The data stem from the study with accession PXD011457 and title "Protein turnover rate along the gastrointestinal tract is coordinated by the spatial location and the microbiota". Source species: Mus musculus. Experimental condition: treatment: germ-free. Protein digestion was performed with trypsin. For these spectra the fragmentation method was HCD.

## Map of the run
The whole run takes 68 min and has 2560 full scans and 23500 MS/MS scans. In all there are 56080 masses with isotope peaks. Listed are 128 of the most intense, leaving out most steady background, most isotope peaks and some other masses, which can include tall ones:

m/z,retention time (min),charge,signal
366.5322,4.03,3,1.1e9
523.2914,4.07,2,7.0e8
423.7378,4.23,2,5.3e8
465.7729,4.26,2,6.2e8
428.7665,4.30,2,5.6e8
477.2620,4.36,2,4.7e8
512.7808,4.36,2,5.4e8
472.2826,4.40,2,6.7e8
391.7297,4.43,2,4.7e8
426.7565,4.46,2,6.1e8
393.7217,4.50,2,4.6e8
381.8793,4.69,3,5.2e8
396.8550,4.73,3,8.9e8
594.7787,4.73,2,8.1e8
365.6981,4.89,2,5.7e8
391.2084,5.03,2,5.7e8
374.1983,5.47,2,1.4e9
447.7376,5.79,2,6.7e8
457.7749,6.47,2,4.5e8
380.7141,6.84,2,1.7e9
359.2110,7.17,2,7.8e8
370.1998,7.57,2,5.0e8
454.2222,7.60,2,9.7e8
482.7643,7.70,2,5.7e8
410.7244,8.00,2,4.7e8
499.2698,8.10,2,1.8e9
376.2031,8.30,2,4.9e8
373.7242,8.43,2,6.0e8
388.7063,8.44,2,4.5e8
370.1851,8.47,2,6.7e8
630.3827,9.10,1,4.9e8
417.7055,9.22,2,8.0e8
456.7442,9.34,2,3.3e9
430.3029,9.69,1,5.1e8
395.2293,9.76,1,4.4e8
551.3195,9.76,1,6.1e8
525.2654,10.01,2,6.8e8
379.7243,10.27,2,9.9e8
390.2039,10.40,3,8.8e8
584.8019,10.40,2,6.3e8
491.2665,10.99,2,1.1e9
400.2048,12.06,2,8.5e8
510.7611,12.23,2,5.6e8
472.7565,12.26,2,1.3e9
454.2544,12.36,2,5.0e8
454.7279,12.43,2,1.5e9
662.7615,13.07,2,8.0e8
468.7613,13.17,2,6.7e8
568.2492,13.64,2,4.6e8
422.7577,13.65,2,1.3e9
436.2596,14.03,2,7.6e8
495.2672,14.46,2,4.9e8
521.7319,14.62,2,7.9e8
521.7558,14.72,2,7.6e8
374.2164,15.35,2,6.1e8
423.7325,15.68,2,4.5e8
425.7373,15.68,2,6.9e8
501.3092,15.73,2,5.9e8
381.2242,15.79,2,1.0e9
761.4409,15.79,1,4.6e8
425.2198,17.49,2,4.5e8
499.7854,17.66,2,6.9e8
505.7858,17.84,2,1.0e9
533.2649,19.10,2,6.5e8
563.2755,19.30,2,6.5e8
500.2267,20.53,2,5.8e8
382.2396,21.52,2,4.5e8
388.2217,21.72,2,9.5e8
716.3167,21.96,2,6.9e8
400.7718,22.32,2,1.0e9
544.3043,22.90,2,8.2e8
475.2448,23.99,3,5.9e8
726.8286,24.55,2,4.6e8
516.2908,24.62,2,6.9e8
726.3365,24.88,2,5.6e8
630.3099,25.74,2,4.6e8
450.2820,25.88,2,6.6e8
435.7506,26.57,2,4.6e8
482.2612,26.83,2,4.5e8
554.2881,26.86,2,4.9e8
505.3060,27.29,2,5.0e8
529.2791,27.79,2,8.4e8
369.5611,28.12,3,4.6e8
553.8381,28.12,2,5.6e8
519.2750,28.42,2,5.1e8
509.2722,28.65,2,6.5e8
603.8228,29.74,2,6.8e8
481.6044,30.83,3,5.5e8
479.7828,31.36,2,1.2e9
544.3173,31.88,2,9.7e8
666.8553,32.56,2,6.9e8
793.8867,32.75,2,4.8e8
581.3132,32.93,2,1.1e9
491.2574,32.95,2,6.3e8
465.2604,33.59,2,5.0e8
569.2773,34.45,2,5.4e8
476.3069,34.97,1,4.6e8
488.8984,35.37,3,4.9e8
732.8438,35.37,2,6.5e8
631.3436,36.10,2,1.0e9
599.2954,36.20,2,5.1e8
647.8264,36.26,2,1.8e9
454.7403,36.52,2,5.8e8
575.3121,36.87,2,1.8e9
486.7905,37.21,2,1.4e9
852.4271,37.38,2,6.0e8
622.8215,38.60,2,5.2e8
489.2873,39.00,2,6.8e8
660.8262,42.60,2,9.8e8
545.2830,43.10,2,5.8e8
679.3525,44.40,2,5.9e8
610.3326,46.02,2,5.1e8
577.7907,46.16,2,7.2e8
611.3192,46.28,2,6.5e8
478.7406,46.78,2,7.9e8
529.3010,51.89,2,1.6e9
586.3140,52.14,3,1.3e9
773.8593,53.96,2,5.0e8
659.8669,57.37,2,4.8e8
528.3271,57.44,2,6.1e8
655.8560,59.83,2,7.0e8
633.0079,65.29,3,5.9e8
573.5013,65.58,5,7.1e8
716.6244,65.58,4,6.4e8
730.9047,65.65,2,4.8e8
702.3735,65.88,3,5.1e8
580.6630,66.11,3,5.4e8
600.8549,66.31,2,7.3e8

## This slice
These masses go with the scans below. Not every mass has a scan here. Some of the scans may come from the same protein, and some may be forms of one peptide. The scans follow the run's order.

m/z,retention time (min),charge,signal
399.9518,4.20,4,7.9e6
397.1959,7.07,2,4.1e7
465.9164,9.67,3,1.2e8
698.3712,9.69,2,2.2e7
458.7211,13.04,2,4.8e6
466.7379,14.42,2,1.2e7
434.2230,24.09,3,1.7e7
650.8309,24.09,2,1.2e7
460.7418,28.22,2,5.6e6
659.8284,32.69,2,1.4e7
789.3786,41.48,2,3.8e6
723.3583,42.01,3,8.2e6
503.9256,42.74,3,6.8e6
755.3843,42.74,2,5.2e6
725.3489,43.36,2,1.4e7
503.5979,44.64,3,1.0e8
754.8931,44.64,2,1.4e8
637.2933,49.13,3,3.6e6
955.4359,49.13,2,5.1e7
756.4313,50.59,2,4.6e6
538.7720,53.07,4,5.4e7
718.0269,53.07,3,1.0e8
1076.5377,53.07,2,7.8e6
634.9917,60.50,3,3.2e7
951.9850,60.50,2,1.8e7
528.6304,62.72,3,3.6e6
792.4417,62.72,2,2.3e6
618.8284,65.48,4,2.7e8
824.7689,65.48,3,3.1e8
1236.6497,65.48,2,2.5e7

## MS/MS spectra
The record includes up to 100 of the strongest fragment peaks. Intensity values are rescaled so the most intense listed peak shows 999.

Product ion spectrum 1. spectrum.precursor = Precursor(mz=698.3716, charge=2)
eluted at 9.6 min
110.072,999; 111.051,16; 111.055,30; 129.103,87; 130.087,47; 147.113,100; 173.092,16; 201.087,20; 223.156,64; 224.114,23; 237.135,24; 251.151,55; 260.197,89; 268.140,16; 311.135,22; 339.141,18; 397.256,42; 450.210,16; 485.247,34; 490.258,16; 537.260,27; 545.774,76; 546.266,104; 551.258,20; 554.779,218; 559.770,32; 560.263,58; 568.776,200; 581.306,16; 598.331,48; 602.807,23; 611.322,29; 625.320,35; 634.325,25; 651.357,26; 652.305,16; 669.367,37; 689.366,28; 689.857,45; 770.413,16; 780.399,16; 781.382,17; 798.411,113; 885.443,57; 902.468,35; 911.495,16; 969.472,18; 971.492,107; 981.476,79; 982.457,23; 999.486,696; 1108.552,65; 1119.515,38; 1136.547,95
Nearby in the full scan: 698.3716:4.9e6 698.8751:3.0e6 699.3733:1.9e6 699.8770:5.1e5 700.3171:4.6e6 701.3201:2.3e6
Candidates:
  EAQRIAESNHIK (confidence 0.99)
Interpreted peaks: 110.072: Imm-H, 129.103: y1-H2O, 130.087: y1-NH3, 147.113: y1, 173.092: a2, 201.087: b2, 223.156: int. HI-CO, 251.151: int. HI, 260.197: y2, 311.135: b3-H2O, 339.141: int. SNH, 397.256: y3, 485.247: b4, 559.770: b10-H2O^2, 560.263: b10-NH3^2, 568.776: b10^2, 581.306: b5-NH3, 598.331: b5, 625.320: b11^2, 651.357: b6-H2O, 669.367: b6, 689.366: p-H2O^2, 689.857: p-NH3^2, 770.413: a7, 780.399: b7-H2O, 781.382: b7-NH3, 798.411: b7, 885.443: b8, 911.495: y8, 971.492: a9, 981.476: b9-H2O, 982.457: b9-NH3, 999.486: b9, 1108.552: a10, 1119.515: b10-NH3, 1136.547: b10

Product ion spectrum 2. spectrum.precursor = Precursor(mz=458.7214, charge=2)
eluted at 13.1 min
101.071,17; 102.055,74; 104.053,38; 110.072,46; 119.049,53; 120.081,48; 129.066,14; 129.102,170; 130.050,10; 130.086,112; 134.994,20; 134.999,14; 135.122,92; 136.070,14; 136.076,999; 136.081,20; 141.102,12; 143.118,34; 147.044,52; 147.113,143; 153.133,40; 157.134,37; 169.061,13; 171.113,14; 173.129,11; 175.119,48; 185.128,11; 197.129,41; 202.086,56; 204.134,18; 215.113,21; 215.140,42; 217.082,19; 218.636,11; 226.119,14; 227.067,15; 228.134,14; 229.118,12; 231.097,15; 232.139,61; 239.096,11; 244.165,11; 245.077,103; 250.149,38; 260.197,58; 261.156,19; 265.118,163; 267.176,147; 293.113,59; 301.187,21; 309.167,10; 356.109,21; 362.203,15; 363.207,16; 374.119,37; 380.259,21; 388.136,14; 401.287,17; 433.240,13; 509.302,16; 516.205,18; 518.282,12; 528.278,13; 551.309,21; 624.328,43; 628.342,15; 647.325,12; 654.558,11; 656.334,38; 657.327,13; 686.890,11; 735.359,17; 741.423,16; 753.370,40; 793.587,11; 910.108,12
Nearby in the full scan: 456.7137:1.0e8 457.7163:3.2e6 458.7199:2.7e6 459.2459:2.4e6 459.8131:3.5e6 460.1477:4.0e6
Candidates:
  YEDEINK(+6) (confidence 0.95)
Interpreted peaks: 102.055: Imm-E, 135.122: y1-H2O, 136.076: Imm-Y, 153.133: y1, 217.082: int. ED-CO, 227.067: int. ED-H2O, 228.134: int. IN, 245.077: int. ED, 250.149: y2-NH3, 265.118: a2, 267.176: y2, 293.113: b2, 356.109: int. EDE-H2O, 374.119: int. EDE, 380.259: y3, 509.302: y4, 624.328: y5, 735.359: y6-H2O, 753.370: y6

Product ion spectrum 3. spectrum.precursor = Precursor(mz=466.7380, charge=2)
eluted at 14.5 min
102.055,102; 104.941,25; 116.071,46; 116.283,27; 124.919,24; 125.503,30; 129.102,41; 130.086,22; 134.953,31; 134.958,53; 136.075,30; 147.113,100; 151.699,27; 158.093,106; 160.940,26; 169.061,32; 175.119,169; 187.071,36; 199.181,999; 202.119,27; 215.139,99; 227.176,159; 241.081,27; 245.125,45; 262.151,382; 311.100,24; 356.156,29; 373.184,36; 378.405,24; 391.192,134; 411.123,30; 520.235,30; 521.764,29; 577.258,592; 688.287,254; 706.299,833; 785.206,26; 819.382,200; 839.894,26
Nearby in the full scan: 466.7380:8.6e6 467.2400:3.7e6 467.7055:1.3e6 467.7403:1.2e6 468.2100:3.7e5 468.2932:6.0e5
Candidates:
  LLEGEESR (confidence 0.99)
Interpreted peaks: 102.055: Imm-E, 158.093: y1-NH3, 169.061: int. EG-H2O, 175.119: y1, 187.071: int. EG, 199.181: a2, 227.176: b2, 245.125: y2-NH3, 262.151: y2, 373.184: y3-H2O, 391.192: y3, 520.235: y4, 577.258: y5, 688.287: y6-H2O, 706.299: y6, 819.382: y7

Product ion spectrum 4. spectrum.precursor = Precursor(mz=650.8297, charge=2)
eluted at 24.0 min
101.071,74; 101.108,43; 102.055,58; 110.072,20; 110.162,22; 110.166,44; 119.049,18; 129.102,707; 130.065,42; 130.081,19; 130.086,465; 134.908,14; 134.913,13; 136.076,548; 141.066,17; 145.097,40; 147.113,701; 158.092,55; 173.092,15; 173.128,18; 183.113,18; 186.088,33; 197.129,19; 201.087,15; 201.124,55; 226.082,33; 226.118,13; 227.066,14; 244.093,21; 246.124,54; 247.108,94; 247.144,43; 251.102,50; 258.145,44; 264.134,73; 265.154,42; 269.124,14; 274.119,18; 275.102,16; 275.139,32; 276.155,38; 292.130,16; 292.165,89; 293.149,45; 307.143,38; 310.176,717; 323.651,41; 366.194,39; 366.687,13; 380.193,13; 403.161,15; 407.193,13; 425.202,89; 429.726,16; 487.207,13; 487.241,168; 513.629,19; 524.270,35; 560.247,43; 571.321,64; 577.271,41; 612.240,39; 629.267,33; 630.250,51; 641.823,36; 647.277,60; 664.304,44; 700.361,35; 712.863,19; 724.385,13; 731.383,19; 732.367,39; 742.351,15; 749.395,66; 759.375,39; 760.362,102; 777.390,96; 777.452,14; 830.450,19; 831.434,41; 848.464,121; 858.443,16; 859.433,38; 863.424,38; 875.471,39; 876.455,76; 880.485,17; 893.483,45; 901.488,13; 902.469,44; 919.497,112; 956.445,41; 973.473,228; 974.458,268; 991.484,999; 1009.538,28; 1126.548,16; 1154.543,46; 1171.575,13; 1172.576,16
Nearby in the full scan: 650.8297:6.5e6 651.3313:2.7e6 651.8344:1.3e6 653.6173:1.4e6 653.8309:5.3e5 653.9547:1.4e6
Candidates:
  QYERSIVDYK (confidence 0.99)
Interpreted peaks: 101.071: a1, 101.108: Imm-K, 102.055: Imm-E, 129.102: y1-H2O, 130.086: y1-NH3, 136.076: Imm-Y, 147.113: y1, 173.128: int. SI-CO, 183.113: int. SI-H2O, 201.124: int. SI, 264.134: a2, 274.119: b2-H2O, 275.102: b2-NH3, 292.130: b2, 292.165: y2-H2O, 293.149: y2-NH3, 310.176: y2, 323.651: b5-H2O^2, 380.193: b6-H2O^2, 403.161: b3-H2O, 407.193: y3-H2O, 425.202: y3, 429.726: b7-H2O^2, 487.241: b8-H2O^2, 524.270: y4, 560.247: b4-NH3, 577.271: b4, 641.823: p-H2O^2, 647.277: b5-NH3, 664.304: b5, 724.385: y6, 749.395: a6, 759.375: b6-H2O, 760.362: b6-NH3, 777.390: b6, 848.464: a7, 858.443: b7-H2O, 859.433: b7-NH3, 876.455: b7, 880.485: y7, 973.473: b8-H2O, 974.458: b8-NH3, 991.484: b8, 1009.538: y8, 1126.548: a9, 1154.543: b9

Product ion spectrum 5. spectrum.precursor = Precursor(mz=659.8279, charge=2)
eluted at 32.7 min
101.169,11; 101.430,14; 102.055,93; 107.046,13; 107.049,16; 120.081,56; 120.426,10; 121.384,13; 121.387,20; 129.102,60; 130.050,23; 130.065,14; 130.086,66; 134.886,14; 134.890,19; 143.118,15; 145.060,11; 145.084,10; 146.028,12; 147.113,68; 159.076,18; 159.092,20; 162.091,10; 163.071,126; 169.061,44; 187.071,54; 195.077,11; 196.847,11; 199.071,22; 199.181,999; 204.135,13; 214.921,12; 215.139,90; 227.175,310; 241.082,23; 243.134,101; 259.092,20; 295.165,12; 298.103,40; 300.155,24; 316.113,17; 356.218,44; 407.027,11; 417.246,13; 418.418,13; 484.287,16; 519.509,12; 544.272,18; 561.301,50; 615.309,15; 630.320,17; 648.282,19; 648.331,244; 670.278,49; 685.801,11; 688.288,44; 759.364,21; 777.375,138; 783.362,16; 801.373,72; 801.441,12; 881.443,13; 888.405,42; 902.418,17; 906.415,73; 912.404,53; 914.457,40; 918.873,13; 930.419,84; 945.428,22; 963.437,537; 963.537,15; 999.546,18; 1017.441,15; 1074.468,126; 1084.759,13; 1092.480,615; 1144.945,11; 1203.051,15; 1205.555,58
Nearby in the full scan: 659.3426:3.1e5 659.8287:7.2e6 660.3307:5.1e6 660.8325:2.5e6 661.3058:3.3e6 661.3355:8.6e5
Compared with scan 3, the neutral mass is about 386.18 Da heavier. Shared peaks include scan 3's b2. Moved by the same mass: that scan's y1 to 561.301 (y5 here), y2 to 648.331 (y6 here), y3 to 777.375 (y7 here), y4 to 906.415 (y8 here), y5 to 963.437 (y9 here).
Candidates:
  LLEGEESRLESG (confidence 0.99)
Interpreted peaks: 102.055: Imm-E, 145.060: y2-H2O, 159.076: int. EG-CO, 163.071: y2, 169.061: int. EG-H2O, 187.071: int. EG, 199.181: a2, 215.139: int. LE-CO, 227.175: b2, 241.082: int. EE-H2O, 243.134: int. LE, 259.092: int. EE, 298.103: int. EGE-H2O, 300.155: int. LEG, 316.113: int. EGE, 356.218: b3, 544.272: y5-NH3, 561.301: y5, 630.320: y6-H2O, 648.331: y6, 759.364: y7-H2O, 777.375: y7, 888.405: y8-H2O, 906.415: y8, 914.457: b8, 945.428: y9-H2O, 963.437: y9, 1074.468: y10-H2O, 1092.480: y10, 1205.555: y11

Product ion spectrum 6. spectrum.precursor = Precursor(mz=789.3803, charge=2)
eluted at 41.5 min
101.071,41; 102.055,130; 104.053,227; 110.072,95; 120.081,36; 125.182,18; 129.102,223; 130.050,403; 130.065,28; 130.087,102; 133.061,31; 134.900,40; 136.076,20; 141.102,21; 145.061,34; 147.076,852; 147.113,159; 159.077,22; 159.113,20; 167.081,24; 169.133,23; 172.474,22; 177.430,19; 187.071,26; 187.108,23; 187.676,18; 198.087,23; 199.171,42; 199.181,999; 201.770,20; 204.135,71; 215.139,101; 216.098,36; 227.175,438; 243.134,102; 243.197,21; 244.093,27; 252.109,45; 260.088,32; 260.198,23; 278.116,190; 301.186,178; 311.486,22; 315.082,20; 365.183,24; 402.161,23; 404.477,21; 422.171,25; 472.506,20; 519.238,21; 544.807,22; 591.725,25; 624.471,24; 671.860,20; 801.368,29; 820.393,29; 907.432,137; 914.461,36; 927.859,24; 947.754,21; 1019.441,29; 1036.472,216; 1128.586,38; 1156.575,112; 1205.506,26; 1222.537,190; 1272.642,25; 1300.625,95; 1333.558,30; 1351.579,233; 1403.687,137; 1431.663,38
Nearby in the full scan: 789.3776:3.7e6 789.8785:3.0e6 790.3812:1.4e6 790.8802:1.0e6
Compared with scan 5, the neutral mass is about 259.10 Da heavier. Recurring here: scan 5's b2 and b8. Shifted by that mass: scan 5's y2 to 422.171 (y4 here), y5 to 820.393 (y7 here), y6 to 907.432 (y8 here), y7 to 1036.472 (y9 here), y9 to 1222.537 (y11 here).
Candidates:
  LLEGEESRLESGMQ (confidence 0.99)
Interpreted peaks: 101.071: Imm-Q, 102.055: Imm-E, 104.053: Imm-M, 130.050: y1-NH3, 145.061: int. SG, 147.076: y1, 159.077: int. EG-CO, 187.071: int. EG, 199.181: a2, 215.139: int. LE-CO, 227.175: b2, 243.134: int. LE, 278.116: y2, 422.171: y4, 820.393: y7, 907.432: y8, 914.461: b8, 1019.441: y9-NH3, 1036.472: y9, 1128.586: a10, 1156.575: b10, 1205.506: y11-NH3, 1222.537: y11, 1272.642: a12, 1300.625: b12, 1333.558: y12-H2O, 1351.579: y12, 1403.687: a13, 1431.663: b13

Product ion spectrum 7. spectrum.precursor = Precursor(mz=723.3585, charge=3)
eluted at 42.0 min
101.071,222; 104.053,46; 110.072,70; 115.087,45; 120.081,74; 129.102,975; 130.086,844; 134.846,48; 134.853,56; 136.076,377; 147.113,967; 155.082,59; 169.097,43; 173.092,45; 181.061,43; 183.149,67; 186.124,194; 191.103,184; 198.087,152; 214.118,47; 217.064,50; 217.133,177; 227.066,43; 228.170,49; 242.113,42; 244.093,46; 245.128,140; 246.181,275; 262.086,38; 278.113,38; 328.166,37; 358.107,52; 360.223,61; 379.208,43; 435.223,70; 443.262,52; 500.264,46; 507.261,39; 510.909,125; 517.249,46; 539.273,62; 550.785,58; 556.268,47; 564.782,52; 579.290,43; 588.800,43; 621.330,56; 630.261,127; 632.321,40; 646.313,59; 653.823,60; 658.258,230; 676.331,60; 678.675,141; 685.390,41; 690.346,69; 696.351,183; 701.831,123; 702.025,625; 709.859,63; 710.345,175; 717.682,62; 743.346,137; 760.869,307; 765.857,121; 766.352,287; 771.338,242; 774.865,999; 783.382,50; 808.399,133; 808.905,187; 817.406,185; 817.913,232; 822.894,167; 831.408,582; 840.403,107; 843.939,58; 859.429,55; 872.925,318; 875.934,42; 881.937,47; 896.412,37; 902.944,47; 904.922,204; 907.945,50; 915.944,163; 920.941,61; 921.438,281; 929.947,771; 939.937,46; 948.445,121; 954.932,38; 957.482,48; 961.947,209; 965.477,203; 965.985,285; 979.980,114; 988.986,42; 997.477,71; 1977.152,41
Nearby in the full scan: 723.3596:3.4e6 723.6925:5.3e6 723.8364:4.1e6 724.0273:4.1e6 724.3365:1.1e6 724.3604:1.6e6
Candidates:
  QDMARQLREYQELM(ox)NVK (confidence 0.99)
Interpreted peaks: 101.071: a1, 104.053: Imm-M, 129.102: y1-H2O, 130.086: y1-NH3, 136.076: Imm-Y, 147.113: y1, 227.066: b2-NH3, 228.170: y2-H2O, 244.093: b2, 246.181: y2, 358.107: b3-NH3, 360.223: y3, 443.262: y4-CH4SO, 500.264: b8^2, 507.261: y4, 556.268: b9-NH3^2, 564.782: b9^2, 646.313: b10^2, 685.390: y6-CH4SO, 701.831: b11-NH3^2, 702.025: p-CH4SO^3, 710.345: b11^2, 717.682: p-NH3^3, 765.857: b12-H2O^2, 766.352: b12-NH3^2, 774.865: b12^2, 822.894: b13-NH3^2, 831.408: b13^2, 859.429: y7-H2O, 896.412: b14-NH3^2, 904.922: b14^2, 961.947: b15^2

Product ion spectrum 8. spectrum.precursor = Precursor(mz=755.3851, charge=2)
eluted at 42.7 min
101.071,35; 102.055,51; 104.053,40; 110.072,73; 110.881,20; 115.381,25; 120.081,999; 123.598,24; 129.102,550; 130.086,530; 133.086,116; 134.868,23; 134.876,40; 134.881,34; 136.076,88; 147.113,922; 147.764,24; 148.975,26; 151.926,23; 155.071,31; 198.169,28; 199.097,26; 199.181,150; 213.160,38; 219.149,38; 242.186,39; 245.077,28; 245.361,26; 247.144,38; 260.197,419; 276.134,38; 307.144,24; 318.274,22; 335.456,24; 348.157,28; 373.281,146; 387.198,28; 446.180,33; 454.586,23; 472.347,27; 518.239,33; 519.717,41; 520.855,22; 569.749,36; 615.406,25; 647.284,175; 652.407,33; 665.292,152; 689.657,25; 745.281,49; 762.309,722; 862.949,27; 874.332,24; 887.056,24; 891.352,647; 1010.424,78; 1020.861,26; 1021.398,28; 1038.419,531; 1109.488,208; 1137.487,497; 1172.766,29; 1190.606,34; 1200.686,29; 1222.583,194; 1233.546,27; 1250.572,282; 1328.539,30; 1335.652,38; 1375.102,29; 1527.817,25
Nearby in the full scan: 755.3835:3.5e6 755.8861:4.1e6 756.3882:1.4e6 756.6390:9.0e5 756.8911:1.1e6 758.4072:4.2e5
Candidates:
  RTEMEN(deam)EFVLIK (confidence 0.99)
Interpreted peaks: 102.055: Imm-E, 104.053: Imm-M, 120.081: Imm-F, 129.102: y1-H2O, 130.086: y1-NH3, 147.113: y1, 213.160: int. VL, 219.149: int. FV-CO, 242.186: y2-H2O, 245.077: int. EN(deam), 247.144: int. FV, 260.197: y2, 373.281: y3, 387.198: b3, 446.180: b7^2, 472.347: y4, 518.239: b4, 519.717: b8^2, 647.284: b5, 745.281: b6-NH3, 762.309: b6, 874.332: b7-NH3, 891.352: b7, 1010.424: a8, 1021.398: b8-NH3, 1038.419: b8, 1109.488: a9, 1137.487: b9, 1222.583: a10, 1233.546: b10-NH3, 1250.572: b10, 1335.652: y11-H2O

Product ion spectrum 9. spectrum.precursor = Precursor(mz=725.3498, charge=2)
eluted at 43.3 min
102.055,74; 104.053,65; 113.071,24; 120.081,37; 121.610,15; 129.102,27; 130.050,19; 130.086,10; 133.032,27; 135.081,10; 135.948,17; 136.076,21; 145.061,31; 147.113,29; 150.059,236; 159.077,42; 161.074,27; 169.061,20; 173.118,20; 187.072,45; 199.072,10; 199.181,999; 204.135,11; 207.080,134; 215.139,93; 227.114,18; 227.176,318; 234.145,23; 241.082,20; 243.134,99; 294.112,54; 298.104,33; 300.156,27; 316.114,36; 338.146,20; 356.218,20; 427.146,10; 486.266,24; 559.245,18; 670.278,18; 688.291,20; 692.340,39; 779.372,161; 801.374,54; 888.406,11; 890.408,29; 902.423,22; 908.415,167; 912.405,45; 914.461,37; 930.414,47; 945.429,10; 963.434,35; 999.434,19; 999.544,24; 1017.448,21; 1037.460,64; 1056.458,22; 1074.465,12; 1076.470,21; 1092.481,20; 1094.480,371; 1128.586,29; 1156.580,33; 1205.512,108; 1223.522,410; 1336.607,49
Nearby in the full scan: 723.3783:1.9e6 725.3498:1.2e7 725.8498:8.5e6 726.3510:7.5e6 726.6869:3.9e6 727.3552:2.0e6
Compared with scan 6, this peptide measures about 128.06 Da lighter. Shared peaks include scan 6's b2, b8 and b10. Moved by the same mass: that scan's y2 to 150.059 (y1 here), y4 to 294.112 (y3 here), y7 to 692.340 (y6 here), y8 to 779.372 (y7 here), y9 to 908.415 (y8 here).
Candidates:
  LLEGEESRLESGM (confidence 0.99)
Interpreted peaks: 102.055: Imm-E, 104.053: Imm-M, 145.061: int. SG, 150.059: y1, 159.077: int. EG-CO, 169.061: int. EG-H2O, 187.072: int. EG, 199.181: a2, 207.080: y2, 215.139: int. LE-CO, 227.176: b2, 243.134: int. LE, 294.112: y3, 298.104: int. EGE-H2O, 300.156: int. LEG, 316.114: int. EGE, 356.218: b3, 486.266: int. ESRL, 692.340: y6, 779.372: y7, 890.408: y8-H2O, 908.415: y8, 914.461: b8, 1037.460: y9, 1076.470: y10-H2O, 1094.480: y10, 1128.586: a10, 1156.580: b10, 1205.512: y11-H2O, 1223.522: y11, 1336.607: y12

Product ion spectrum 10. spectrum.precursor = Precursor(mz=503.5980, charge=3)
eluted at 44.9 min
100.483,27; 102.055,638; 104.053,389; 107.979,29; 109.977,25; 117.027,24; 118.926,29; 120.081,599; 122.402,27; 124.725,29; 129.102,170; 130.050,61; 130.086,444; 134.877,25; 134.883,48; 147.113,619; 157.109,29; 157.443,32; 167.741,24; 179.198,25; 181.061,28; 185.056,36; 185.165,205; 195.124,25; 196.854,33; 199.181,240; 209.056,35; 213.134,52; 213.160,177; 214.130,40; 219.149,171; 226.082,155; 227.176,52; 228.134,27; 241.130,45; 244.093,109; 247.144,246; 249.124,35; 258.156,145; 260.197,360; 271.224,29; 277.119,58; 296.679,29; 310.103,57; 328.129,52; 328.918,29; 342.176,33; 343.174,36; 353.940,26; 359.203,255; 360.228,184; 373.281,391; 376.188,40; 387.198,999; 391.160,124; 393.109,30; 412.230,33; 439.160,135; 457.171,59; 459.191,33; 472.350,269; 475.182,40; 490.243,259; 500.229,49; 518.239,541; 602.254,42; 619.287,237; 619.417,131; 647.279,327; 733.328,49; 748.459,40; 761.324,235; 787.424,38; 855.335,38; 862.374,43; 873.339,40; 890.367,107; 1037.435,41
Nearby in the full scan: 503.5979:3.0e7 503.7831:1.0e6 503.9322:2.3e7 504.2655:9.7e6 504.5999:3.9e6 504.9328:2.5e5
Compared with scan 8, this peptide measures about 0.98 Da lighter. Shared peaks include that scan's b3, b4, b5, y1, y2, y3 and y4. Shifted by that mass: that scan's b6 to 761.324, b7 to 890.367, b8 to 1037.435.
Candidates:
  RTEMENEFVLIK (confidence 0.99)
Interpreted peaks: 102.055: Imm-E, 104.053: Imm-M, 120.081: Imm-F, 129.102: y1-H2O, 130.086: y1-NH3, 147.113: y1, 185.165: int. VL-CO, 199.181: int. LI-CO, 213.160: int. VL, 219.149: int. FV-CO, 226.082: int. EN-H2O, 227.176: int. LI, 241.130: b2-NH3, 244.093: int. EN, 247.144: int. FV, 249.124: int. EF-CO, 258.156: b2, 260.197: y2, 277.119: int. EF, 359.203: a3, 360.228: int. FVL, 373.281: y3, 376.188: int. EFV, 387.198: b3, 391.160: int. NEF, 472.350: y4, 490.243: a4, 500.229: b4-H2O, 518.239: b4, 619.287: a5, 619.417: y5, 647.279: b5, 733.328: a6, 748.459: y6, 761.324: b6, 862.374: a7, 873.339: b7-NH3, 890.367: b7, 1037.435: b8

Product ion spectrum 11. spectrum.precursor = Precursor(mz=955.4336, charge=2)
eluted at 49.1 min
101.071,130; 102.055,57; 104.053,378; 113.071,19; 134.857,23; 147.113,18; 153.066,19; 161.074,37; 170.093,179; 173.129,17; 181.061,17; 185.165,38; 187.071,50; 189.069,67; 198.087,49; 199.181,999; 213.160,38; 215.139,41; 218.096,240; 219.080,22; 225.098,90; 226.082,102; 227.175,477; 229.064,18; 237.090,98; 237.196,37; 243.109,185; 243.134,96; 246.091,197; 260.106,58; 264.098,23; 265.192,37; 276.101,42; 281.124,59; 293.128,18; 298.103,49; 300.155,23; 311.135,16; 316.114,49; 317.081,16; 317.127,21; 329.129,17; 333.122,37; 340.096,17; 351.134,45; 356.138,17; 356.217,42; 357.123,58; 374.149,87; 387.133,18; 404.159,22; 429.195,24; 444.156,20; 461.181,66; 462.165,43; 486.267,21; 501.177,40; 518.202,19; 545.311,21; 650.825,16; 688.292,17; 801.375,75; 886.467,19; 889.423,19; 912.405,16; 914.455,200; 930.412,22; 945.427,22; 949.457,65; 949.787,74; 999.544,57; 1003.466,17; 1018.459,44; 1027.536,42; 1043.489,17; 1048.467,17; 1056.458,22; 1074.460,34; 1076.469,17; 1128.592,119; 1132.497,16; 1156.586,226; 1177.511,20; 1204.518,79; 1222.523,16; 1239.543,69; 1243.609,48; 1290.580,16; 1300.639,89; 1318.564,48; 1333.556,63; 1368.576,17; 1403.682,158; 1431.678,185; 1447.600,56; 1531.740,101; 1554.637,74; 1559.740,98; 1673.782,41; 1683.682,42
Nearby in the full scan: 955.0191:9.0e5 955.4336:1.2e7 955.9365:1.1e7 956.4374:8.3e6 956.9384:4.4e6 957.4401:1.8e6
Compared with scan 6, the neutral mass is about 332.11 Da heavier. Shared peaks include scan 6's b2, b8, b10, b12 and b13. Shifted by that mass: that scan's y8 to 1239.543 (y11 here), y9 to 1368.576 (y12 here), y11 to 1554.637 (y14 here), y12 to 1683.682 (y15 here).
Candidates:
  LLEGEESRLESGMQNMS (confidence 0.99)
Interpreted peaks: 101.071: Imm-Q, 102.055: Imm-E, 104.053: Imm-M, 161.074: int. GM-CO, 187.071: int. EG, 189.069: int. GM, 199.181: a2, 215.139: int. LE-CO, 218.096: int. NM-CO, 219.080: y2-H2O, 227.175: b2, 237.090: y2, 243.109: int. QN, 243.134: int. LE, 246.091: int. NM, 260.106: int. MQ, 276.101: int. SGM, 298.103: int. EGE-H2O, 300.155: int. LEG, 316.114: int. EGE, 317.127: int. GMQ, 333.122: y3-H2O, 351.134: y3, 356.217: b3, 374.149: int. MQN, 404.159: int. SGMQ, 429.195: int. LEGE, 461.181: y4-H2O, 462.165: y4-NH3, 486.267: int. ESRL, 650.825: b12^2, 886.467: a8, 914.455: b8, 999.544: a9, 1027.536: b9, 1128.592: a10, 1156.586: b10, 1222.523: y11-NH3, 1239.543: y11, 1243.609: b11, 1300.639: b12, 1368.576: y12, 1403.682: a13, 1431.678: b13, 1531.740: a14, 1554.637: y14, 1559.740: b14, 1673.782: b15, 1683.682: y15

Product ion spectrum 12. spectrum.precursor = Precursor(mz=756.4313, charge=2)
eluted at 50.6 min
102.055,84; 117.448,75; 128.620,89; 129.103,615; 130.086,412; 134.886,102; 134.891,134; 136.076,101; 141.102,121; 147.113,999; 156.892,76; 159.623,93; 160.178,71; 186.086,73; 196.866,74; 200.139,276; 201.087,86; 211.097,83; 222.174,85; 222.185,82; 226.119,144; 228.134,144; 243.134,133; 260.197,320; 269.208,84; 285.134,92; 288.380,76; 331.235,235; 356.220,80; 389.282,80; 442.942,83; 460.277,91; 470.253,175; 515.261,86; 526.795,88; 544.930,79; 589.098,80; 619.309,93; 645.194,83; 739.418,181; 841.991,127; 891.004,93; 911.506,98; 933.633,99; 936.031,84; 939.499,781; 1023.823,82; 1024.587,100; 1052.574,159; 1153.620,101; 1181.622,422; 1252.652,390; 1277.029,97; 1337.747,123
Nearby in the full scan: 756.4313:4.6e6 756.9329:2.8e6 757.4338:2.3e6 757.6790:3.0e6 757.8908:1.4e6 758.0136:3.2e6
Candidates:
  NINRLQAEIEALK (confidence 0.99)
Interpreted peaks: 102.055: Imm-E, 129.103: y1-H2O, 130.086: y1-NH3, 147.113: y1, 200.139: a2, 201.087: int. AE, 228.134: b2, 243.134: int. EI, 260.197: y2, 331.235: y3, 460.277: y4, 470.253: b8^2, 526.795: b9^2, 739.418: b6, 911.506: a8, 939.499: b8, 1024.587: a9, 1052.574: b9, 1181.622: b10, 1252.652: b11

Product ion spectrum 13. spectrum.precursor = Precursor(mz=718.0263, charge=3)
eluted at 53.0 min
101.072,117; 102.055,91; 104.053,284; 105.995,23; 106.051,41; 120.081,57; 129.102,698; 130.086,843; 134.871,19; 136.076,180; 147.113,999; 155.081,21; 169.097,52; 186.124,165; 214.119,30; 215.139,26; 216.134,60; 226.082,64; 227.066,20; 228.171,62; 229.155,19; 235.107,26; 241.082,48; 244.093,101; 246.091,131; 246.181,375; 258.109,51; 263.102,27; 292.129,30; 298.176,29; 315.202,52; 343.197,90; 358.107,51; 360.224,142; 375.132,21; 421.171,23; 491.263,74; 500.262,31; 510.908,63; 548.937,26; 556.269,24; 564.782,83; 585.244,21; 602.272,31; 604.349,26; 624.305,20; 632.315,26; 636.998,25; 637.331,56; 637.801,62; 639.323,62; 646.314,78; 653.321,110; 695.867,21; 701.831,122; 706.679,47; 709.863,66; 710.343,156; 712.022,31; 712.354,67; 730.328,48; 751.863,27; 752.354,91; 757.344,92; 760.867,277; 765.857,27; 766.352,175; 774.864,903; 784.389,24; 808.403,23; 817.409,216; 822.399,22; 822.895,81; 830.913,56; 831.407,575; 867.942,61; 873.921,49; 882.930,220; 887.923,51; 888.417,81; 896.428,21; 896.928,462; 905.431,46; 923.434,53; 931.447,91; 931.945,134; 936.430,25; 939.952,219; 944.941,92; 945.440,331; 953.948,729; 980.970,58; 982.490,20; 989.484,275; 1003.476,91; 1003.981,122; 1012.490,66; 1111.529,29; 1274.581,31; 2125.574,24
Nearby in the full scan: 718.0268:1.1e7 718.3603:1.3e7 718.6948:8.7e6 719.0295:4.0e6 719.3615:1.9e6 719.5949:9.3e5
Against scan 7, the neutral mass is about 16.00 Da lighter. The peaks in common include scan 7's b9^2, b10^2, b11^2, b12^2, b13^2, y1, y2 and y3. Moved by the same mass, divided by the ion's charge: scan 7's b14^2 to 896.928, b15^2 to 953.948, y4 to 491.263.
Candidates:
  QDMARQLREYQELMNVK (confidence 0.99)
Interpreted peaks: 101.072: a1, 102.055: Imm-E, 104.053: Imm-M, 129.102: y1-H2O, 130.086: y1-NH3, 136.076: Imm-Y, 147.113: y1, 186.124: int. NV-CO, 214.119: int. NV, 226.082: b2-H2O, 227.066: b2-NH3, 228.171: y2-H2O, 229.155: y2-NH3, 244.093: b2, 246.091: int. MN, 246.181: y2, 258.109: int. QE, 292.129: int. YQ, 343.197: y3-NH3, 358.107: b3-NH3, 360.224: y3, 375.132: b3, 421.171: int. EYQ, 491.263: y4, 500.262: b8^2, 556.269: b9-NH3^2, 564.782: b9^2, 585.244: b5-NH3, 602.272: b5, 604.349: y5, 636.998: y15^3, 637.331: y15^3 isotope, 637.801: b10-NH3^2, 646.314: b10^2, 701.831: b11-NH3^2, 710.343: b11^2, 712.022: p-H2O^3, 712.354: p-NH3^3, 730.328: b6, 765.857: b12-H2O^2, 766.352: b12-NH3^2, 774.864: b12^2, 822.399: b13-H2O^2, 822.895: b13-NH3^2, 831.407: b13^2, 887.923: b14-H2O^2, 888.417: b14-NH3^2, 896.928: b14^2, 944.941: b15-H2O^2, 945.440: b15-NH3^2, 953.948: b15^2, 982.490: b8-NH3, 1003.476: b16^2, 1003.981: b16^2 isotope, 1111.529: b9-NH3

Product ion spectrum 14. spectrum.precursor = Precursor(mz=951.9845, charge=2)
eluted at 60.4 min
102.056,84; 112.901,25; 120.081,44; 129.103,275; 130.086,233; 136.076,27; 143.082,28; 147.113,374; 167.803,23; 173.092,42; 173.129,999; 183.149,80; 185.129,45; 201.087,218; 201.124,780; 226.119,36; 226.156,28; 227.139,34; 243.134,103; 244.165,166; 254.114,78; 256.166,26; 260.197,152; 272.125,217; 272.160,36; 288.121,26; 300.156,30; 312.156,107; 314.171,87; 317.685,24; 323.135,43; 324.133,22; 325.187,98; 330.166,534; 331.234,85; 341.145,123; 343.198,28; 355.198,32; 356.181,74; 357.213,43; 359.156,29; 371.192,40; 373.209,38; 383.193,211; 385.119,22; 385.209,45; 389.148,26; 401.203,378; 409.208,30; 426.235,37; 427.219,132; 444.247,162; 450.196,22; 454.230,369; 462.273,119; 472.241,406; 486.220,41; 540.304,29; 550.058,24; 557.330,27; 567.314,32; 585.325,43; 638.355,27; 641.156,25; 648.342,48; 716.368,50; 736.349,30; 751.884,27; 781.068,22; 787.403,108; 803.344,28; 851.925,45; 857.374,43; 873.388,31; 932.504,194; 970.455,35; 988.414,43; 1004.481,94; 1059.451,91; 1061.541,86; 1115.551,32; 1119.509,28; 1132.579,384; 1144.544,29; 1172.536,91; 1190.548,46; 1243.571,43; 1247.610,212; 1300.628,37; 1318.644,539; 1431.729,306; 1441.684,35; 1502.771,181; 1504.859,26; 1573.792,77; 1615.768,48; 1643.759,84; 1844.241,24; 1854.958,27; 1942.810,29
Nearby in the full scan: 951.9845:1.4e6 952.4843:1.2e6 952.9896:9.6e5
Candidates:
  SLEAAIADAEQRGEMAIK (confidence 0.99)
Interpreted peaks: 102.056: Imm-E, 129.103: y1-H2O, 130.086: y1-NH3, 143.082: int. AA, 147.113: y1, 173.092: int. EA-CO, 173.129: a2, 185.129: int. AI, 201.087: int. EA, 201.124: b2, 243.134: int. LE, 254.114: int. EAA-H2O, 256.166: int. AAI, 260.197: y2, 272.125: int. EAA, 300.156: int. IAD, 312.156: b3-H2O, 314.171: int. LEA, 330.166: b3, 331.234: y3, 371.192: int. AIAD, 373.209: a4, 383.193: b4-H2O, 385.209: int. LEAA, 389.148: int. GEMA, 401.203: b4, 444.247: a5, 454.230: b5-H2O, 462.273: y4, 472.241: b5, 557.330: a6, 567.314: b6-H2O, 585.325: b6, 638.355: b7-H2O, 648.342: y6, 716.368: y13^2, 751.884: y14^2, 787.403: y15^2, 851.925: y16^2, 932.504: y8, 1061.541: y9, 1115.551: y10-NH3, 1132.579: y10, 1247.610: y11, 1300.628: y12-H2O, 1318.644: y12, 1431.729: y13, 1441.684: b14, 1502.771: y14, 1573.792: y15, 1615.768: a16, 1643.759: b16

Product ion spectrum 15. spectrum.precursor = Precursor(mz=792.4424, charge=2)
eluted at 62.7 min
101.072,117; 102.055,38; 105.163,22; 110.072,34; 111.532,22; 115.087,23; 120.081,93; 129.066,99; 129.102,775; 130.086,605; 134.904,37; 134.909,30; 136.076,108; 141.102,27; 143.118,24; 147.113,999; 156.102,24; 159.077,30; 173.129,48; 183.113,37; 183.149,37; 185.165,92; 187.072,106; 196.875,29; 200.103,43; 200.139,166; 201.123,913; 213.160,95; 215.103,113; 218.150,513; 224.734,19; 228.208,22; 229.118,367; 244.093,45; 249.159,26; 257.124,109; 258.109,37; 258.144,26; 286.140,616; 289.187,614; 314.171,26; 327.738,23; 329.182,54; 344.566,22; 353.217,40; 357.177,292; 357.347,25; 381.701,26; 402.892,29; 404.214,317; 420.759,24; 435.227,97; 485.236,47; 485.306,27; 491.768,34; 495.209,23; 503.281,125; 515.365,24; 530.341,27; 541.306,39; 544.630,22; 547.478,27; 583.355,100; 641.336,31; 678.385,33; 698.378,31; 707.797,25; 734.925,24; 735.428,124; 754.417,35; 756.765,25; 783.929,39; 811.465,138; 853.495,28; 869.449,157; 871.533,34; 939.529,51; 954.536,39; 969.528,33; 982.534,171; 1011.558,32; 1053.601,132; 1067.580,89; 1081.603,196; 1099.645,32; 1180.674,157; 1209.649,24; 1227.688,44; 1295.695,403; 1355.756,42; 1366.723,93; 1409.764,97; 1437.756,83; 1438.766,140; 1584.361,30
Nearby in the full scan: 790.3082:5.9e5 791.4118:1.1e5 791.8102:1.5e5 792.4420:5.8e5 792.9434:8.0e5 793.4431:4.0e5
Candidates:
  DLGAQLDRLVVDAAK (confidence 0.99)
Interpreted peaks: 101.072: Imm-Q, 129.066: int. GA, 129.102: y1-H2O, 130.086: y1-NH3, 147.113: y1, 159.077: int. DA-CO, 185.165: int. LV-CO, 187.072: int. DA, 200.103: int. AQ, 200.139: y2-H2O, 201.123: a2, 213.160: int. LV, 215.103: int. VD, 218.150: y2, 229.118: b2, 257.124: int. GAQ, 258.109: int. DAA, 258.144: a3, 286.140: b3, 289.187: y3, 314.171: int. VVD, 329.182: a4, 357.177: b4, 404.214: y4, 435.227: b8^2, 485.236: b5, 491.768: b9^2, 503.281: y5, 541.306: b10^2, 678.385: y13^2, 734.925: y14^2, 783.929: p-NH3^2, 869.449: b8, 871.533: y8, 954.536: a9, 969.528: y9-NH3, 982.534: b9, 1053.601: a10, 1081.603: b10, 1099.645: y10, 1180.674: b11, 1295.695: b12, 1355.756: y13, 1366.723: b13, 1437.756: b14, 1438.766: b14 isotope

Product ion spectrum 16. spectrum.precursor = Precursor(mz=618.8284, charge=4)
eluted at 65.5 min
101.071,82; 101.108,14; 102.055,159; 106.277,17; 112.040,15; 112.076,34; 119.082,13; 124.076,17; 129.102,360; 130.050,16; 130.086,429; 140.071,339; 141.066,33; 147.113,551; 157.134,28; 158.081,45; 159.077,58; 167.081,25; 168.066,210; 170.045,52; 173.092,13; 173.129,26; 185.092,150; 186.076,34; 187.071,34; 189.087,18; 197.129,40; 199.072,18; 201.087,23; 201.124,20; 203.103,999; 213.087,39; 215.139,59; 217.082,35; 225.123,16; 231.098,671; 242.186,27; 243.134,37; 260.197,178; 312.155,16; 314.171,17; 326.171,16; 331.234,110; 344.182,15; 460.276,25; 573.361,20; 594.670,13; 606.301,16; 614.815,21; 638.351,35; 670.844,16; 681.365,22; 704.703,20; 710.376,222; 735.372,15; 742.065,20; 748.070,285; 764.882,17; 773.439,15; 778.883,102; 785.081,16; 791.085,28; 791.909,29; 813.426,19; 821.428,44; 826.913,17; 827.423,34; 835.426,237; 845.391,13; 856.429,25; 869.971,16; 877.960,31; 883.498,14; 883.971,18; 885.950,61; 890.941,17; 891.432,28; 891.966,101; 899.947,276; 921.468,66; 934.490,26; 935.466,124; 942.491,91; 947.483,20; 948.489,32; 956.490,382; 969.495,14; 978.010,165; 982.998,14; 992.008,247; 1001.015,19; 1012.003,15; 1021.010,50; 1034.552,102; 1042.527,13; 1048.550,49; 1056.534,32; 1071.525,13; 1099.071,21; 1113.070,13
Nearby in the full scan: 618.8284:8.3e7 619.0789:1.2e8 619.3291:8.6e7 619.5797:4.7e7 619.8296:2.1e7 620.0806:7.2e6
Relative to scan 12, the neutral mass is about 960.44 Da heavier. Recurring here: that scan's y1, y2, y3 and y4.
Candidates:
  TEISEMNRNINRLQAEIEALK (confidence 0.99)
Interpreted peaks: 101.071: Imm-Q, 101.108: Imm-K, 102.055: Imm-E, 129.102: y1-H2O, 130.086: y1-NH3, 147.113: y1, 173.092: int. AE-CO, 173.129: int. IS-CO, 189.087: int. SE-CO, 199.072: int. SE-H2O, 201.087: int. AE, 201.124: int. IS, 203.103: a2, 213.087: b2-H2O, 215.139: int. EI-CO, 217.082: int. SE, 225.123: int. EI-H2O, 231.098: b2, 242.186: y2-H2O, 243.134: int. EI, 260.197: y2, 314.171: int. AEI, 326.171: b3-H2O, 331.234: y3, 344.182: b3, 460.276: y4, 573.361: y5, 594.670: y15^3, 638.351: y16^3, 681.365: y17^3, 710.376: y18^3, 748.070: y19^3, 773.439: y7, 791.085: y20^3, 885.950: b15^2, 1071.525: b18^2

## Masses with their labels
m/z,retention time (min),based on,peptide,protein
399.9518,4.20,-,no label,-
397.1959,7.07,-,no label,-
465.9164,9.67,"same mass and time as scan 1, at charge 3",EAQRIAESNHIK,Actn4
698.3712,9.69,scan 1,EAQRIAESNHIK,Actn4
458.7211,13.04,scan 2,YEDEINK(+6),Krt8 (or a close relative)
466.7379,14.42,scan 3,LLEGEESR,Krt8 (or a close relative)
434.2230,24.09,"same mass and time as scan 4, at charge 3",QYERSIVDYK,Actn4
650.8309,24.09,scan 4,QYERSIVDYK,Actn4
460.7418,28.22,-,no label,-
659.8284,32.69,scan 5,LLEGEESRLESG,Krt8 (or a close relative)
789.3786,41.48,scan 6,LLEGEESRLESGMQ,Krt8 (or a close relative)
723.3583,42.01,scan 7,QDMARQLREYQELM(ox)NVK,Krt8 (or a close relative)
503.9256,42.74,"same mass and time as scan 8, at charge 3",RTEMEN(deam)EFVLIK,Krt8 (or a close relative)
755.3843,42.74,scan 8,RTEMEN(deam)EFVLIK,Krt8 (or a close relative)
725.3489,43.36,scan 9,LLEGEESRLESGM,Krt8 (or a close relative)
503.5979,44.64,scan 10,RTEMENEFVLIK,Krt8 (or a close relative)
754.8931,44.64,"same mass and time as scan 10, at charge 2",RTEMENEFVLIK,Krt8 (or a close relative)
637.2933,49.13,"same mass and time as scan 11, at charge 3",LLEGEESRLESGMQNMS,Krt8 (or a close relative)
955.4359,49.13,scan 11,LLEGEESRLESGMQNMS,Krt8 (or a close relative)
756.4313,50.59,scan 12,NINRLQAEIEALK,Krt8 (or a close relative)
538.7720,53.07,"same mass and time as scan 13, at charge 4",QDMARQLREYQELMNVK,Krt8 (or a close relative)
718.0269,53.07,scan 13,QDMARQLREYQELMNVK,Krt8 (or a close relative)
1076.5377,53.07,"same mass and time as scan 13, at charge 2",QDMARQLREYQELMNVK,Krt8 (or a close relative)
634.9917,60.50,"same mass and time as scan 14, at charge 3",SLEAAIADAEQRGEMAIK,Krt8 (or a close relative)
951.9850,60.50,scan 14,SLEAAIADAEQRGEMAIK,Krt8 (or a close relative)
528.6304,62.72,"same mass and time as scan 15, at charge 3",DLGAQLDRLVVDAAK,Acap2
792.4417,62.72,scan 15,DLGAQLDRLVVDAAK,Acap2
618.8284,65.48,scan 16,TEISEMNRNINRLQAEIEALK,Krt8 (or a close relative)
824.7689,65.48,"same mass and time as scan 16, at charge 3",TEISEMNRNINRLQAEIEALK,Krt8 (or a close relative)
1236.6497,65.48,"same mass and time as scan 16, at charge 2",TEISEMNRNINRLQAEIEALK,Krt8 (or a close relative)

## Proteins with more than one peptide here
- Scans 1 and 4: 2 peptides of Alpha-actinin-4 (Actn4, P57780). These scans cover residues 594-605 and 693-702 of its 912 residues.
- Scans 2, 3, 5, 6, 7, 8, 9, 10, 11, 12, 13, 14 and 16: 11 peptides of Keratin, type II cytoskeletal 8 (Krt8, P11679). These scans cover residues 185-203, 311-331, 336-353, 371-387 and 400-416 of its 490 residues. 3 of the peptides could also come from a close relative.